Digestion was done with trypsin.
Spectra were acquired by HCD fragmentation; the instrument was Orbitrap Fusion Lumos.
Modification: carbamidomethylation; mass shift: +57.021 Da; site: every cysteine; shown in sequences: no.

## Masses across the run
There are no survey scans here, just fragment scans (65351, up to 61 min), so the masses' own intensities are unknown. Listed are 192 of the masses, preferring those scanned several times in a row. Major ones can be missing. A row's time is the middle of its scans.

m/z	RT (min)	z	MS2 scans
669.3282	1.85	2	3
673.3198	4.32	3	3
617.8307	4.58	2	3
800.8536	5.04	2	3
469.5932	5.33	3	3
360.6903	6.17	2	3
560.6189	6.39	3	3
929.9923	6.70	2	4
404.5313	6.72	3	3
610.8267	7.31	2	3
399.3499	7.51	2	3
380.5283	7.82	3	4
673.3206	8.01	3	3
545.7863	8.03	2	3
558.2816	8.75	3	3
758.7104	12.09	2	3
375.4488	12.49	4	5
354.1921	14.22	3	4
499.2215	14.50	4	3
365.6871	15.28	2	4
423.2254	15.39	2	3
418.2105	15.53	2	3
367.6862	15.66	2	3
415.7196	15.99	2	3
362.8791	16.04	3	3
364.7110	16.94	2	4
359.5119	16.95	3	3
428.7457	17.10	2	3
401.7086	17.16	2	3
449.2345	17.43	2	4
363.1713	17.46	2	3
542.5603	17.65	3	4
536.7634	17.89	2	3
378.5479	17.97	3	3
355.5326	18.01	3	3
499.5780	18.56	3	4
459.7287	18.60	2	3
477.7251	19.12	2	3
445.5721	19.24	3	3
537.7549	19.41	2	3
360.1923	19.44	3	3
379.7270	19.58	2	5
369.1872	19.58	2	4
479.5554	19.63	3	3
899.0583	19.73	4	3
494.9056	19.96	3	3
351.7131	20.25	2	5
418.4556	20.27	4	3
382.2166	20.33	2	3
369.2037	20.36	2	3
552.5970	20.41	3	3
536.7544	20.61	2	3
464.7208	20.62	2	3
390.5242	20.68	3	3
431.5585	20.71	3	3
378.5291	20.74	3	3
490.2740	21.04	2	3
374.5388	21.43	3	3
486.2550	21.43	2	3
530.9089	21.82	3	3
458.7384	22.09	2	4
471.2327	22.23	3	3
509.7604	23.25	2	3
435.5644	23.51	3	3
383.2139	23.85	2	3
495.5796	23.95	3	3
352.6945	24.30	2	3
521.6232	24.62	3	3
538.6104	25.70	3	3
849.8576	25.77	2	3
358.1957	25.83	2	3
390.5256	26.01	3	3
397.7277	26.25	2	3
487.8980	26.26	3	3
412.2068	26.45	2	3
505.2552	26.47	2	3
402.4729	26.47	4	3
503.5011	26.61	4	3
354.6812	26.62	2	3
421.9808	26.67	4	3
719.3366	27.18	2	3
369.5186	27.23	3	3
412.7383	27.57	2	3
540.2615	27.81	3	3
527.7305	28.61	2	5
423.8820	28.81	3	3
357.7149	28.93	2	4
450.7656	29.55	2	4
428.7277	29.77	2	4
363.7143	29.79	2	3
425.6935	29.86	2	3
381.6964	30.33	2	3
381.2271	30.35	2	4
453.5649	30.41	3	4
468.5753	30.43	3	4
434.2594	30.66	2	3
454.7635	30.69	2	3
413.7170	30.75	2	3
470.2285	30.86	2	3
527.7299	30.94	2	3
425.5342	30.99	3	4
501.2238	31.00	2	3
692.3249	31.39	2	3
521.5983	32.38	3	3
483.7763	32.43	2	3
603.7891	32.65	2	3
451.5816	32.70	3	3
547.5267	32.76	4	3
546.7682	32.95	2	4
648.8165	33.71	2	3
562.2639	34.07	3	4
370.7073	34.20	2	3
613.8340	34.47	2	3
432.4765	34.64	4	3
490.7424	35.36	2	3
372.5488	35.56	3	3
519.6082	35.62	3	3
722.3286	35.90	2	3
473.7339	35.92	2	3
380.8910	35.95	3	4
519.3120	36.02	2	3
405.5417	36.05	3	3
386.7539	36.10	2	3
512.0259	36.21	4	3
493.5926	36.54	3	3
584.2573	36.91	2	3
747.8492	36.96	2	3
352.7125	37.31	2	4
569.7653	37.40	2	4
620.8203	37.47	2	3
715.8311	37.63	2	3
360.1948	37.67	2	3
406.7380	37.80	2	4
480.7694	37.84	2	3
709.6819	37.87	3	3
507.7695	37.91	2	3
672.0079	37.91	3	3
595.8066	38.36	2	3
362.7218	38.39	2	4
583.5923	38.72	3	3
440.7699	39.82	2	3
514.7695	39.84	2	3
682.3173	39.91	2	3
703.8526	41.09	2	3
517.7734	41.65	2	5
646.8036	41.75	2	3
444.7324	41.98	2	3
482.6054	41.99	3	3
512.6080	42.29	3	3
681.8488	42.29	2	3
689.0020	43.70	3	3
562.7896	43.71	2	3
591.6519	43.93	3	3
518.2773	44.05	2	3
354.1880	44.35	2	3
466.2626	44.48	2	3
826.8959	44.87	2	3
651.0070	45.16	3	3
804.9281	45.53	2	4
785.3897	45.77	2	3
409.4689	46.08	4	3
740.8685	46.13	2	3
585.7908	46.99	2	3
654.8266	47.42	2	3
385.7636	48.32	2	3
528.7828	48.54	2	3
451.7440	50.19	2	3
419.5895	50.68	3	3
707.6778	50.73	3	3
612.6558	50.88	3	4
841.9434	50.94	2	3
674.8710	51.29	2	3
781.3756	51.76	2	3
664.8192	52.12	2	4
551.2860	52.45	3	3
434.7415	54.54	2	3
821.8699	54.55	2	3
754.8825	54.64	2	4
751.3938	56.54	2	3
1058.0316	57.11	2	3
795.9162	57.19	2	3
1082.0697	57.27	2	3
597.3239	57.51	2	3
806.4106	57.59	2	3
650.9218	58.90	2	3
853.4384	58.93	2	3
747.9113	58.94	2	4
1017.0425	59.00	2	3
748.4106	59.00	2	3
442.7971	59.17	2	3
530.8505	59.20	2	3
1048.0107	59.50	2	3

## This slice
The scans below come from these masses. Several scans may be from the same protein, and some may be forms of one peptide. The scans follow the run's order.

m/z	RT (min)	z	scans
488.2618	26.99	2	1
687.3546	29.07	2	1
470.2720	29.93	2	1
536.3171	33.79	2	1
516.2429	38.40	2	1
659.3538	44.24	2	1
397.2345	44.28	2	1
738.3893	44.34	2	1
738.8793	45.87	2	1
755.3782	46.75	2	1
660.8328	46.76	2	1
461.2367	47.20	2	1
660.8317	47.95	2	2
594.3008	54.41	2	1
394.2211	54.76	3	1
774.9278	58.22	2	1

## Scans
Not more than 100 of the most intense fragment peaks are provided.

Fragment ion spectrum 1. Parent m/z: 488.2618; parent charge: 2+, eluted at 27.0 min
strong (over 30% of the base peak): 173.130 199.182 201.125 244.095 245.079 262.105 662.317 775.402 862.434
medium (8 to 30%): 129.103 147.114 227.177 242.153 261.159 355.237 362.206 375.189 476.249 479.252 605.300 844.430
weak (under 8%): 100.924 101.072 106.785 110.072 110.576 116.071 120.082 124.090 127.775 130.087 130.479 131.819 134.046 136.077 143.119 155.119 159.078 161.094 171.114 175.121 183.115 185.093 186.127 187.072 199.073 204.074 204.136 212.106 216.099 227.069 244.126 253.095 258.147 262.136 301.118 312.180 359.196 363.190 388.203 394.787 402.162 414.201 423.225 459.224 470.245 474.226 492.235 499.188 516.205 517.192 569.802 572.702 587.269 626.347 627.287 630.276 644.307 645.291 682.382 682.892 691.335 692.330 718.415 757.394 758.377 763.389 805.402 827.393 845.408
Candidate peptides:
#1 ISIGENTNK, high
Interpreted peaks: 129.103 (y1-H2O), 130.087 (y1-NH3), 143.119 (IG-CO internal), 147.114 (y1), 159.078 (GE-CO internal), 171.114 (IG internal), 173.130 (a2), 183.115 (b2-H2O), 187.072 (GE internal), 201.125 (b2), 216.099 (NT internal), 244.095 (EN internal), 258.147 (SIG internal), 261.159 (y2), 301.118 (GEN internal), 362.206 (y3), 388.203 (y7++), 402.162 (GENT internal), 414.201 (IGEN internal), 459.224 (y4-NH3), 476.249 (y4), 605.300 (y5), 644.307 (y6-H2O), 645.291 (y6-NH3), 662.317 (y6), 757.394 (y7-H2O), 758.377 (y7-NH3), 775.402 (y7), 844.430 (y8-H2O), 845.408 (y8-NH3), 862.434 (y8)

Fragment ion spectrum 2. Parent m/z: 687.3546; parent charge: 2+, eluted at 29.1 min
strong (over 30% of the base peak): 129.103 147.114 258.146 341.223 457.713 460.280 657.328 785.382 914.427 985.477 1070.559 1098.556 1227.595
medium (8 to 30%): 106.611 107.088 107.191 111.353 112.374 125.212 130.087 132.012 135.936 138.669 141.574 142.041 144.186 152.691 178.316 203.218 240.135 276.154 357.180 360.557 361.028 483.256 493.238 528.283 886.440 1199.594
Candidate peptides:
#1 RLEEEQEALEK, high
Interpreted peaks: 129.103 (y1-H2O), 130.087 (y1-NH3), 147.114 (y1), 258.146 (y2-H2O), 276.154 (y2), 457.713 (b7++), 460.280 (y4), 493.238 (b8++), 528.283 (b4), 657.328 (b5), 785.382 (b6), 914.427 (b7), 985.477 (b8), 1070.559 (a9), 1098.556 (b9), 1199.594 (y10-H2O), 1227.595 (b10)

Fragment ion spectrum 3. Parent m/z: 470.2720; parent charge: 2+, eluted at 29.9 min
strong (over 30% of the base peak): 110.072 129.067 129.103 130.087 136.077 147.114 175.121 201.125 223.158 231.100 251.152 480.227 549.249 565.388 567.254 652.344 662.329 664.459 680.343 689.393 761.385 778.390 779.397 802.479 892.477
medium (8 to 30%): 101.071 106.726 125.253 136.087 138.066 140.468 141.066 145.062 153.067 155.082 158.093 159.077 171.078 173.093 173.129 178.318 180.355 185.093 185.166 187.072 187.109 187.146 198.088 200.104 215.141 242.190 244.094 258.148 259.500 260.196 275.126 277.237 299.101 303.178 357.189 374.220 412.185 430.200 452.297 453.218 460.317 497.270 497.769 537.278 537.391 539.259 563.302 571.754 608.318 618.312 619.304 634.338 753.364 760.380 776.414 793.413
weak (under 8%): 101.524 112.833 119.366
Candidate peptides:
#1 HLNDSLIK, high
Interpreted peaks: 110.072 (Imm-H), 129.103 (y1-H2O), 130.087 (y1-NH3), 147.114 (y1), 223.158 (a2), 242.190 (y2-H2O), 251.152 (b2), 260.196 (y2), 275.126 (b5-H2O++), 430.200 (LNDS internal), 460.317 (y4), 480.227 (b4), 539.259 (a5), 549.249 (b5-H2O), 567.254 (b5), 652.344 (a6), 662.329 (b6-H2O), 680.343 (b6), 689.393 (y6), 776.414 (b7-NH3), 793.413 (b7), 802.479 (y7)

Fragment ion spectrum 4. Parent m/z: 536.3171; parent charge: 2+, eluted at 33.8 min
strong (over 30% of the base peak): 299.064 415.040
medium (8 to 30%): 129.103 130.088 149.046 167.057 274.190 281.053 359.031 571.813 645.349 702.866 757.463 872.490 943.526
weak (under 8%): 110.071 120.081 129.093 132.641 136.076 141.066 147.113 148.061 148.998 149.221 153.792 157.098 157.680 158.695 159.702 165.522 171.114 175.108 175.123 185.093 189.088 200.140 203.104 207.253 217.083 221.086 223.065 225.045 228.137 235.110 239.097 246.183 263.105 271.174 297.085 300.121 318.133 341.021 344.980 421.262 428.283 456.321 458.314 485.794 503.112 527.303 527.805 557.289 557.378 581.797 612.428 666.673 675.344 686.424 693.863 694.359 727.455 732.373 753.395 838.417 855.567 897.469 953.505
Candidate peptides:
#1 KADAEVAVLR, high
Interpreted peaks: 175.123 (y1), 200.140 (b2), 271.174 (y2-NH3), 458.314 (y4), 527.805 (p-NH3++), 557.378 (y5), 686.424 (y6), 757.463 (y7), 872.490 (y8), 943.526 (y9)

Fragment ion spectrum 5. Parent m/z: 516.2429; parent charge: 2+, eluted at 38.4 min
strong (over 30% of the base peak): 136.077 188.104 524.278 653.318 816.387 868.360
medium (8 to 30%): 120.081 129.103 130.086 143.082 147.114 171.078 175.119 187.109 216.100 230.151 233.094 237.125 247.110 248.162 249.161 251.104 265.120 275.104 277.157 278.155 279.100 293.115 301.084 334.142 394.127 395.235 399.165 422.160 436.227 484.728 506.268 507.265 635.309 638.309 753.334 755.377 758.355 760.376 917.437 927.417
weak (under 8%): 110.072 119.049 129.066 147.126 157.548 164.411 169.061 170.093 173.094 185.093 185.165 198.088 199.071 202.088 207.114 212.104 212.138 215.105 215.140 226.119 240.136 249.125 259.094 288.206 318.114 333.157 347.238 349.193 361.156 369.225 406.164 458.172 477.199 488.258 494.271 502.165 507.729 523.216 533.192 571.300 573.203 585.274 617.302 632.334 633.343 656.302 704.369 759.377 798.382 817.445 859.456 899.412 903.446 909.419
Candidate peptides:
#1 NTYEEFTK, high
Interpreted peaks: 120.081 (Imm-F), 129.103 (y1-H2O), 130.086 (y1-NH3), 136.077 (Imm-Y), 147.114 (y1), 188.104 (a2), 198.088 (b2-H2O), 199.071 (b2-NH3), 216.100 (b2), 230.151 (y2-H2O), 237.125 (TY-CO internal), 247.110 (TY-H2O internal), 248.162 (y2), 249.125 (FT internal), 259.094 (EE internal), 265.120 (TY internal), 275.104 (YE-H2O internal), 293.115 (YE internal), 361.156 (b3-H2O), 395.235 (y3), 406.164 (EEF internal), 422.160 (YEE internal), 506.268 (y4-H2O), 507.729 (p-NH3++), 524.278 (y4), 635.309 (y5-H2O), 653.318 (y5), 798.382 (y6-H2O), 816.387 (y6), 899.412 (y7-H2O), 917.437 (y7)

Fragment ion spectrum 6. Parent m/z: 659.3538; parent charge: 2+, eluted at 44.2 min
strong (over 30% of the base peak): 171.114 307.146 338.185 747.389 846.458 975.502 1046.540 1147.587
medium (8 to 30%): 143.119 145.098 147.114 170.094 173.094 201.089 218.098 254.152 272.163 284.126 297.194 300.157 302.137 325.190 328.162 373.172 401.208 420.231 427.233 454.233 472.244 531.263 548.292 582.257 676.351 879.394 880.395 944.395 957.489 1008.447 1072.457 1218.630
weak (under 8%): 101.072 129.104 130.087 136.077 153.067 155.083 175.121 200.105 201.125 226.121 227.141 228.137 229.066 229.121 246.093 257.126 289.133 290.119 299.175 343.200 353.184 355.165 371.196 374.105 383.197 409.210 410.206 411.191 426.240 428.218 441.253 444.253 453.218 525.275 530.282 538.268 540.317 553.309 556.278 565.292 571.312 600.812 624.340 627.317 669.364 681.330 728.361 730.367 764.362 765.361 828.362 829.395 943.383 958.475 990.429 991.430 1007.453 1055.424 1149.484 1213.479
Candidate peptides:
#1 VATAEVAQQICK, high
Interpreted peaks: 101.072 (Imm-Q), 129.104 (y1-H2O), 130.087 (y1-NH3), 143.119 (a2), 145.098 (AT-CO internal), 147.114 (y1), 155.083 (AT-H2O internal), 171.114 (b2), 173.094 (AT internal), 200.105 (AQ internal), 201.089 (AE internal), 201.125 (EV-CO internal), 229.121 (EV internal), 254.152 (b3-H2O), 257.126 (QQ internal), 272.163 (b3), 284.126 (TAE-H2O internal), 289.133 (y2-H2O), 290.119 (y2-NH3), 299.175 (VAQ internal), 300.157 (AEV internal), 302.137 (TAE internal), 307.146 (y2), 325.190 (b4-H2O), 328.162 (AQQ internal), 343.200 (b4), 371.196 (AEVA internal), 401.208 (TAEV internal), 420.231 (y3), 427.233 (VAQQ internal), 428.218 (EVAQ internal), 441.253 (AQQI internal), 454.233 (b5-H2O), 472.244 (b5), 530.282 (y4-H2O), 531.263 (y4-NH3), 548.292 (y4), 553.309 (b6-H2O), 565.292 (y10-H2O++), 571.312 (b6), 600.812 (y11-H2O++), 624.340 (b7-H2O), 676.351 (y5), 730.367 (y6-NH3), 747.389 (y6), 846.458 (y7), 957.489 (y8-H2O), 958.475 (y8-NH3), 975.502 (y8), 1046.540 (y9), 1147.587 (y10), 1218.630 (y11)

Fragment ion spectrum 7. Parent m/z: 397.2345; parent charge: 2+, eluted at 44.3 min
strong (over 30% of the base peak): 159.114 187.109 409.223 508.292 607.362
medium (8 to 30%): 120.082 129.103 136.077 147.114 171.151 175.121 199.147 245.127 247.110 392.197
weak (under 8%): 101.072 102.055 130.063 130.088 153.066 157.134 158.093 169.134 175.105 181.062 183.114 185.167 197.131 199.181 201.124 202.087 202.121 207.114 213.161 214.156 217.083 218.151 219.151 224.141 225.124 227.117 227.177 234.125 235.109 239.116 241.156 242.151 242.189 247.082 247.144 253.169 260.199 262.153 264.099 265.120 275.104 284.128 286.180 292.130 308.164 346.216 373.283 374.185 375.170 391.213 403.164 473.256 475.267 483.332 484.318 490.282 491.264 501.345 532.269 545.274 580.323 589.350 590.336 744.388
Candidate peptides:
#1 SVVVFSR, high
Interpreted peaks: 120.082 (Imm-F), 158.093 (y1-NH3), 159.114 (a2), 171.151 (VV-CO internal), 175.121 (y1), 187.109 (b2), 199.147 (VV internal), 207.114 (FS-CO internal), 219.151 (VF-CO internal), 235.109 (FS internal), 245.127 (y2-NH3), 247.144 (VF internal), 262.153 (y2), 286.180 (b3), 346.216 (VVF internal), 391.213 (y3-H2O), 392.197 (y3-NH3), 409.223 (y3), 490.282 (y4-H2O), 491.264 (y4-NH3), 508.292 (y4), 589.350 (y5-H2O), 590.336 (y5-NH3), 607.362 (y5)

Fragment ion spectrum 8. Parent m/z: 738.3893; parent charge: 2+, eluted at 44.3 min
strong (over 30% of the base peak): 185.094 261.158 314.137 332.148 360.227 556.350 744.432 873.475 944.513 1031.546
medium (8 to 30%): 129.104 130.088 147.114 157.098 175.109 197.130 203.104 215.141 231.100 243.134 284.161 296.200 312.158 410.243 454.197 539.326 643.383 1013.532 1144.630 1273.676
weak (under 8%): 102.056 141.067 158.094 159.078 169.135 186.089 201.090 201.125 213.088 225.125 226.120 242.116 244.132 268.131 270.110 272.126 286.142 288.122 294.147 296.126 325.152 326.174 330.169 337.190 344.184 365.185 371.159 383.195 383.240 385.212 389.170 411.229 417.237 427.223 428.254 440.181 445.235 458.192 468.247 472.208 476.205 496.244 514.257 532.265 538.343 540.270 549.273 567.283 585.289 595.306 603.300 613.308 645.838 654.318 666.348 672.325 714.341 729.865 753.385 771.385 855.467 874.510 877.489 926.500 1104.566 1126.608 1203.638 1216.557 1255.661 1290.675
Candidate peptides:
#1 TTELSAETSPVVNK, high
Interpreted peaks: 102.056 (Imm-E), 129.104 (y1-H2O), 130.088 (y1-NH3), 141.067 (SA-H2O internal), 147.114 (y1), 159.078 (SA internal), 169.135 (PV-CO internal), 175.109 (a2), 185.094 (b2-H2O), 197.130 (PV internal), 201.090 (AE internal), 201.125 (LS internal), 203.104 (b2), 213.088 (TE-H2O internal), 215.141 (EL-CO internal), 225.125 (EL-H2O internal), 231.100 (TE internal), 243.134 (EL internal), 244.132 (y2-NH3), 261.158 (y2), 268.131 (TSP-H2O internal), 270.110 (SAE-H2O internal), 284.161 (SPV internal), 286.142 (TSP internal), 288.122 (SAE internal), 296.200 (PVV internal), 312.158 (ELS-H2O internal), 314.137 (b3-H2O), 326.174 (TEL-H2O internal), 330.169 (ELS internal), 332.148 (b3), 344.184 (TEL internal), 360.227 (y3), 385.212 (TSPV internal), 389.170 (SAET internal), 410.243 (PVVN internal), 417.237 (a4), 427.223 (b4-H2O), 445.235 (b4), 514.257 (b5-H2O), 532.265 (b5), 539.326 (y5-NH3), 556.350 (y5), 585.289 (b6-H2O), 603.300 (b6), 643.383 (y6), 714.341 (b7-H2O), 744.432 (y7), 855.467 (y8-H2O), 873.475 (y8), 926.500 (y9-H2O), 944.513 (y9), 1013.532 (y10-H2O), 1031.546 (y10), 1144.630 (y11), 1255.661 (y12-H2O), 1273.676 (y12)

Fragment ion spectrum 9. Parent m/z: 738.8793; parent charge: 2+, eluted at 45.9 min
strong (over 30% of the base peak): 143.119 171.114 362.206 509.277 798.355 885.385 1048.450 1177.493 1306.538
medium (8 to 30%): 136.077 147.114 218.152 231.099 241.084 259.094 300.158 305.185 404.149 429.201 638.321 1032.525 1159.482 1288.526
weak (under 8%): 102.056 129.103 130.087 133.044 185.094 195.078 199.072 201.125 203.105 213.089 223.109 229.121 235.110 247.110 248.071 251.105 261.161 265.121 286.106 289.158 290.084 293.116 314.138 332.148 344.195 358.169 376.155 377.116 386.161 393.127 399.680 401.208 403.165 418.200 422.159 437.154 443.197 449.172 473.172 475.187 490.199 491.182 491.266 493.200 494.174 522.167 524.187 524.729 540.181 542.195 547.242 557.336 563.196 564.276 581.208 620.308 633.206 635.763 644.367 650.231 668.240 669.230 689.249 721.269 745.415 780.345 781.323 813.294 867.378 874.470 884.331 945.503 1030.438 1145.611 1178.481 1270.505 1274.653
Relative to scan 8, the neutral mass is about 0.98 Da heavier. The peaks in common include that scan's b2, b3 and y1. Shifted by that mass: scan 8's y5 to 557.336, y6 to 644.367, y7 to 745.415, y8 to 874.470, y9 to 945.503.
Candidate peptides:
#1 TTELSAETSPVVN[+0.9840]K, medium
Interpreted peaks: 102.056 (Imm-E), 129.103 (y1-H2O), 130.087 (y1-NH3), 147.114 (y1), 185.094 (b2-H2O), 203.105 (b2), 314.138 (b3-H2O), 332.148 (b3), 557.336 (y5), 644.367 (y6), 745.415 (y7), 874.470 (y8), 945.503 (y9), 1032.525 (y10), 1145.611 (y11), 1274.653 (y12)

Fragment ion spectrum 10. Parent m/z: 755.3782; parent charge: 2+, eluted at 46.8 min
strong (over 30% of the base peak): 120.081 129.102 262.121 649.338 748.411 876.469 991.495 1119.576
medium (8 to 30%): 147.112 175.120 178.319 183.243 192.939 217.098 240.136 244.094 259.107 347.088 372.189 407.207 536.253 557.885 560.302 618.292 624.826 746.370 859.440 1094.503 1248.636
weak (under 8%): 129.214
Candidate peptides:
#1 FNEKDQVLETMR, high
Interpreted peaks: 120.081 (Imm-F), 175.120 (y1), 244.094 (NE internal), 262.121 (b2), 372.189 (NEK internal), 407.207 (y3), 536.253 (y4), 560.302 (y9++), 624.826 (y10++), 649.338 (y5), 746.370 (p-H2O++), 748.411 (y6), 859.440 (y7-NH3), 876.469 (y7), 991.495 (y8), 1248.636 (y10)

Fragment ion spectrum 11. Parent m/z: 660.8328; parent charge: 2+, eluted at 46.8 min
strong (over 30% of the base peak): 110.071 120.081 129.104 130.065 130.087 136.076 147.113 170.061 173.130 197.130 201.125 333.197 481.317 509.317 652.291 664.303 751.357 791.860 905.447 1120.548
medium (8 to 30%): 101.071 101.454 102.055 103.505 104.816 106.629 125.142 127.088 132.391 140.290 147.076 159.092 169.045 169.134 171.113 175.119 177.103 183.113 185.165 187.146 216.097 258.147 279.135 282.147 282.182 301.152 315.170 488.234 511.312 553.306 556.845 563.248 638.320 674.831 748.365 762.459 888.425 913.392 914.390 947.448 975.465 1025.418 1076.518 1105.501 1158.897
Candidate peptides:
#1 TVSQLQTN[+0.9840]DWK, fairly high
Interpreted peaks: 101.071 (Imm-Q), 129.104 (y1-H2O), 130.087 (y1-NH3), 147.113 (y1), 159.092 (Imm-W), 173.130 (a2), 183.113 (b2-H2O), 201.125 (b2), 315.170 (VSQ internal), 333.197 (y2), 563.248 (y4), 664.303 (y5), 888.425 (y7-NH3), 905.447 (y7), 1120.548 (y9)

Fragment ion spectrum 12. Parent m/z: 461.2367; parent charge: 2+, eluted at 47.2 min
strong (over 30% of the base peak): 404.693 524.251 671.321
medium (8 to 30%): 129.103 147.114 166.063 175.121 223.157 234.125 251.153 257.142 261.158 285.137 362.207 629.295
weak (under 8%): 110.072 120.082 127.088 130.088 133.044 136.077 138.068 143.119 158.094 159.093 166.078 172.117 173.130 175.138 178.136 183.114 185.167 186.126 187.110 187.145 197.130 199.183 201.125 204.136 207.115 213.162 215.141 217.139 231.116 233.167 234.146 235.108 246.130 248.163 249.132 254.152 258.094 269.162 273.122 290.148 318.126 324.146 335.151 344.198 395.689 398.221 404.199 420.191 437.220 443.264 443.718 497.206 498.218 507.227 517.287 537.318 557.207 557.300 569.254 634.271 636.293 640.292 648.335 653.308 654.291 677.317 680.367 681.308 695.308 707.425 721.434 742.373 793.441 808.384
Candidate peptides:
#1 IHFSFDR, high
Interpreted peaks: 110.072 (Imm-H), 120.082 (Imm-F), 158.094 (y1-NH3), 175.121 (y1), 207.115 (FS-CO internal), 223.157 (a2), 234.125 (b4-H2O++), 235.108 (FS internal), 251.153 (b2), 257.142 (HF-CO internal), 273.122 (y2-NH3), 285.137 (HF internal), 290.148 (y2), 395.689 (y6-H2O++), 398.221 (b3), 404.693 (y6++), 420.191 (y3-NH3), 437.220 (y3), 497.206 (FSFD internal), 507.227 (y4-NH3), 524.251 (y4), 653.308 (y5-H2O), 654.291 (y5-NH3), 671.321 (y5), 808.384 (y6)

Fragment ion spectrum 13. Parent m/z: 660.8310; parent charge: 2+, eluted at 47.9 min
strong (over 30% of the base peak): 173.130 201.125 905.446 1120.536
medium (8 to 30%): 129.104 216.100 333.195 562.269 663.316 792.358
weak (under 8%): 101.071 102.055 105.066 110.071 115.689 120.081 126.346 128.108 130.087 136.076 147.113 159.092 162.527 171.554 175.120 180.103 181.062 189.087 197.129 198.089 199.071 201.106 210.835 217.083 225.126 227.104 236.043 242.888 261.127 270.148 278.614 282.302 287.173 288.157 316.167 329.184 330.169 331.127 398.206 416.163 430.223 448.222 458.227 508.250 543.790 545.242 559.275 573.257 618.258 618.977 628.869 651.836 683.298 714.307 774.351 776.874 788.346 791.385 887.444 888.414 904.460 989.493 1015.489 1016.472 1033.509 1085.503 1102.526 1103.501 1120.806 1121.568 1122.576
The same precursor as scan 11. A modification may sit on another residue here, which would move the fragments between the two sites. The peaks in common include scan 11's b2, y1, y2, y7 and y9.
Candidate peptides:
#1 TVSQLQ[+0.9840]TNDWK, high
Interpreted peaks: 101.071 (Imm-Q), 129.104 (y1-H2O), 130.087 (y1-NH3), 147.113 (y1), 159.092 (Imm-W), 173.130 (a2), 198.089 (SQ-H2O internal), 201.125 (b2), 216.100 (SQ internal), 270.148 (b3-H2O), 288.157 (b3), 316.167 (y2-NH3), 329.184 (SQL internal), 331.127 (TND internal), 333.195 (y2), 398.206 (b4-H2O), 416.163 (NDW internal), 448.222 (y3), 458.227 (SQLQ[+0.9840] internal), 508.250 (y8-H2O++), 545.242 (y4-NH3), 562.269 (y4), 663.316 (y5), 774.351 (y6-H2O), 792.358 (y6), 888.414 (y7-NH3), 905.446 (y7), 1015.489 (y8-H2O), 1016.472 (y8-NH3), 1033.509 (y8), 1102.526 (y9-H2O), 1103.501 (y9-NH3), 1120.536 (y9)

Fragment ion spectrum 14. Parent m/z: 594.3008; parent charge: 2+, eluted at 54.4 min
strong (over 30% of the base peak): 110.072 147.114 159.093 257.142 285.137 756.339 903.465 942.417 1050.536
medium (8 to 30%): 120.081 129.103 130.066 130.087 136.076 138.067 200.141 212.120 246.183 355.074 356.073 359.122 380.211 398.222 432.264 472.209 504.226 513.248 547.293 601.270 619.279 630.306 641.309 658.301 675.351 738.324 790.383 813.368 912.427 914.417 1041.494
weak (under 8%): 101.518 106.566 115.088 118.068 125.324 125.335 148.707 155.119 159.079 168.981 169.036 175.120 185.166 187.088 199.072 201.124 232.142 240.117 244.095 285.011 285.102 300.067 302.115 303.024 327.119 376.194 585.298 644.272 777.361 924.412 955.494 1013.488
Candidate peptides:
#1 HFLDQDWVK, high
Interpreted peaks: 110.072 (Imm-H), 120.081 (Imm-F), 129.103 (y1-H2O), 130.087 (y1-NH3), 147.114 (y1), 159.093 (Imm-W), 244.095 (DQ internal), 246.183 (y2), 257.142 (a2), 285.137 (b2), 302.115 (DW internal), 359.122 (DQD internal), 380.211 (b3-H2O), 398.222 (b3), 432.264 (y3), 472.209 (LDQD internal), 513.248 (b4), 547.293 (y4), 585.298 (p-H2O++), 641.309 (b5), 675.351 (y5), 738.324 (b6-H2O), 756.339 (b6), 790.383 (y6), 903.465 (y7), 914.417 (a7), 924.412 (b7-H2O), 942.417 (b7), 1013.488 (a8), 1041.494 (b8), 1050.536 (y8)

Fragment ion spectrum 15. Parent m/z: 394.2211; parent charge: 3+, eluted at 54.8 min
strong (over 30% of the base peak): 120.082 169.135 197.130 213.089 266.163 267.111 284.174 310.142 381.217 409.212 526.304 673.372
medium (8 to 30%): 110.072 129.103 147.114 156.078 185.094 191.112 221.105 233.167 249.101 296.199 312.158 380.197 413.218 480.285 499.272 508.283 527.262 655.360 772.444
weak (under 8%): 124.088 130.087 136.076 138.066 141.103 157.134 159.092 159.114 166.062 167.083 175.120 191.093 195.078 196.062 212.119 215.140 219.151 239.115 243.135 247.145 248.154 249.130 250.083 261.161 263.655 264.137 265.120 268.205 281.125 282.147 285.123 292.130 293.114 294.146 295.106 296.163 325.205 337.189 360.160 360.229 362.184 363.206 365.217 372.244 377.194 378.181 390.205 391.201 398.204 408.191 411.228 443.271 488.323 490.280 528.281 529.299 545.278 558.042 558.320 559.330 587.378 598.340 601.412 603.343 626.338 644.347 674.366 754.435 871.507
Candidate peptides:
#1 PDPVVFLEHK, high
Interpreted peaks: 110.072 (Imm-H), 120.082 (Imm-F), 129.103 (y1-H2O), 130.087 (y1-NH3), 147.114 (y1), 169.135 (PV-CO internal), 185.094 (a2), 195.078 (b2-H2O), 197.130 (PV internal), 213.089 (b2), 215.140 (LE-CO internal), 219.151 (VF-CO internal), 233.167 (FL-CO internal), 239.115 (EH-CO internal), 243.135 (LE internal), 247.145 (VF internal), 249.101 (EH-H2O internal), 261.161 (FL internal), 263.655 (y4++), 266.163 (y2-H2O), 267.111 (EH internal), 282.147 (a3), 284.174 (y2), 292.130 (b3-H2O), 296.199 (PVV internal), 310.142 (b3), 312.158 (DPV internal), 337.189 (y5++), 360.229 (VFL internal), 362.184 (LEH-H2O internal), 380.197 (LEH internal), 381.217 (a4), 390.205 (FLE internal), 391.201 (b4-H2O), 409.212 (b4), 411.228 (DPVV internal), 413.218 (y3), 443.271 (PVVF internal), 480.285 (a5), 508.283 (b5), 526.304 (y4), 527.262 (FLEH internal), 655.360 (y5-H2O), 673.372 (y5), 754.435 (y6-H2O), 772.444 (y6), 871.507 (y7)

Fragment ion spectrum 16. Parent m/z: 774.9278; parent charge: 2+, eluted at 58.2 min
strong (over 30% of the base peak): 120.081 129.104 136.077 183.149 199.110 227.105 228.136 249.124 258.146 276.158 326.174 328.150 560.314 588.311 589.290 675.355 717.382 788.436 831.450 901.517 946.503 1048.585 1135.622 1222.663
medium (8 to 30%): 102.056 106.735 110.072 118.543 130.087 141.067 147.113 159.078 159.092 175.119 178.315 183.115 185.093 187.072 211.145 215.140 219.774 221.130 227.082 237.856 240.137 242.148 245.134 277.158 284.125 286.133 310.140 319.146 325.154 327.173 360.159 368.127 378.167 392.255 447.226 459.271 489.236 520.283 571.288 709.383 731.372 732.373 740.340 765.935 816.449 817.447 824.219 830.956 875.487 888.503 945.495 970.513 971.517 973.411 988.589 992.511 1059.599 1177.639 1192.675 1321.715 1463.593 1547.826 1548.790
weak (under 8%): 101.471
Candidate peptides:
#1 LNVSSFLLSEANVR, high
Interpreted peaks: 102.056 (Imm-E), 120.081 (Imm-F), 175.119 (y1), 228.136 (b2), 459.271 (y4), 571.288 (y5-NH3), 588.311 (y5), 675.355 (y6), 709.383 (y13-H2O++), 765.935 (p-H2O++), 788.436 (y7), 901.517 (y8), 1048.585 (y9), 1135.622 (y10), 1222.663 (y11), 1321.715 (y12)

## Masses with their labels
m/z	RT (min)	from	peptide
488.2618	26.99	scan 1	ISIGENTNK
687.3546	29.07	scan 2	RLEEEQEALEK
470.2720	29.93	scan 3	HLNDSLIK
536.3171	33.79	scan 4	KADAEVAVLR
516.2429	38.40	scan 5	NTYEEFTK
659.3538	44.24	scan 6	VATAEVAQQICK
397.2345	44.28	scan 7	SVVVFSR
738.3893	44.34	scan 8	TTELSAETSPVVNK
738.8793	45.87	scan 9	TTELSAETSPVVN[+0.9840]K (uncertain)
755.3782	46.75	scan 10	FNEKDQVLETMR
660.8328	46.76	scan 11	TVSQLQTN[+0.9840]DWK
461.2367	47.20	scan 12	IHFSFDR
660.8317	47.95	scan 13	TVSQLQ[+0.9840]TNDWK
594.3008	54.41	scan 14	HFLDQDWVK
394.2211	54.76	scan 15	PDPVVFLEHK
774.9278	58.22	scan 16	LNVSSFLLSEANVR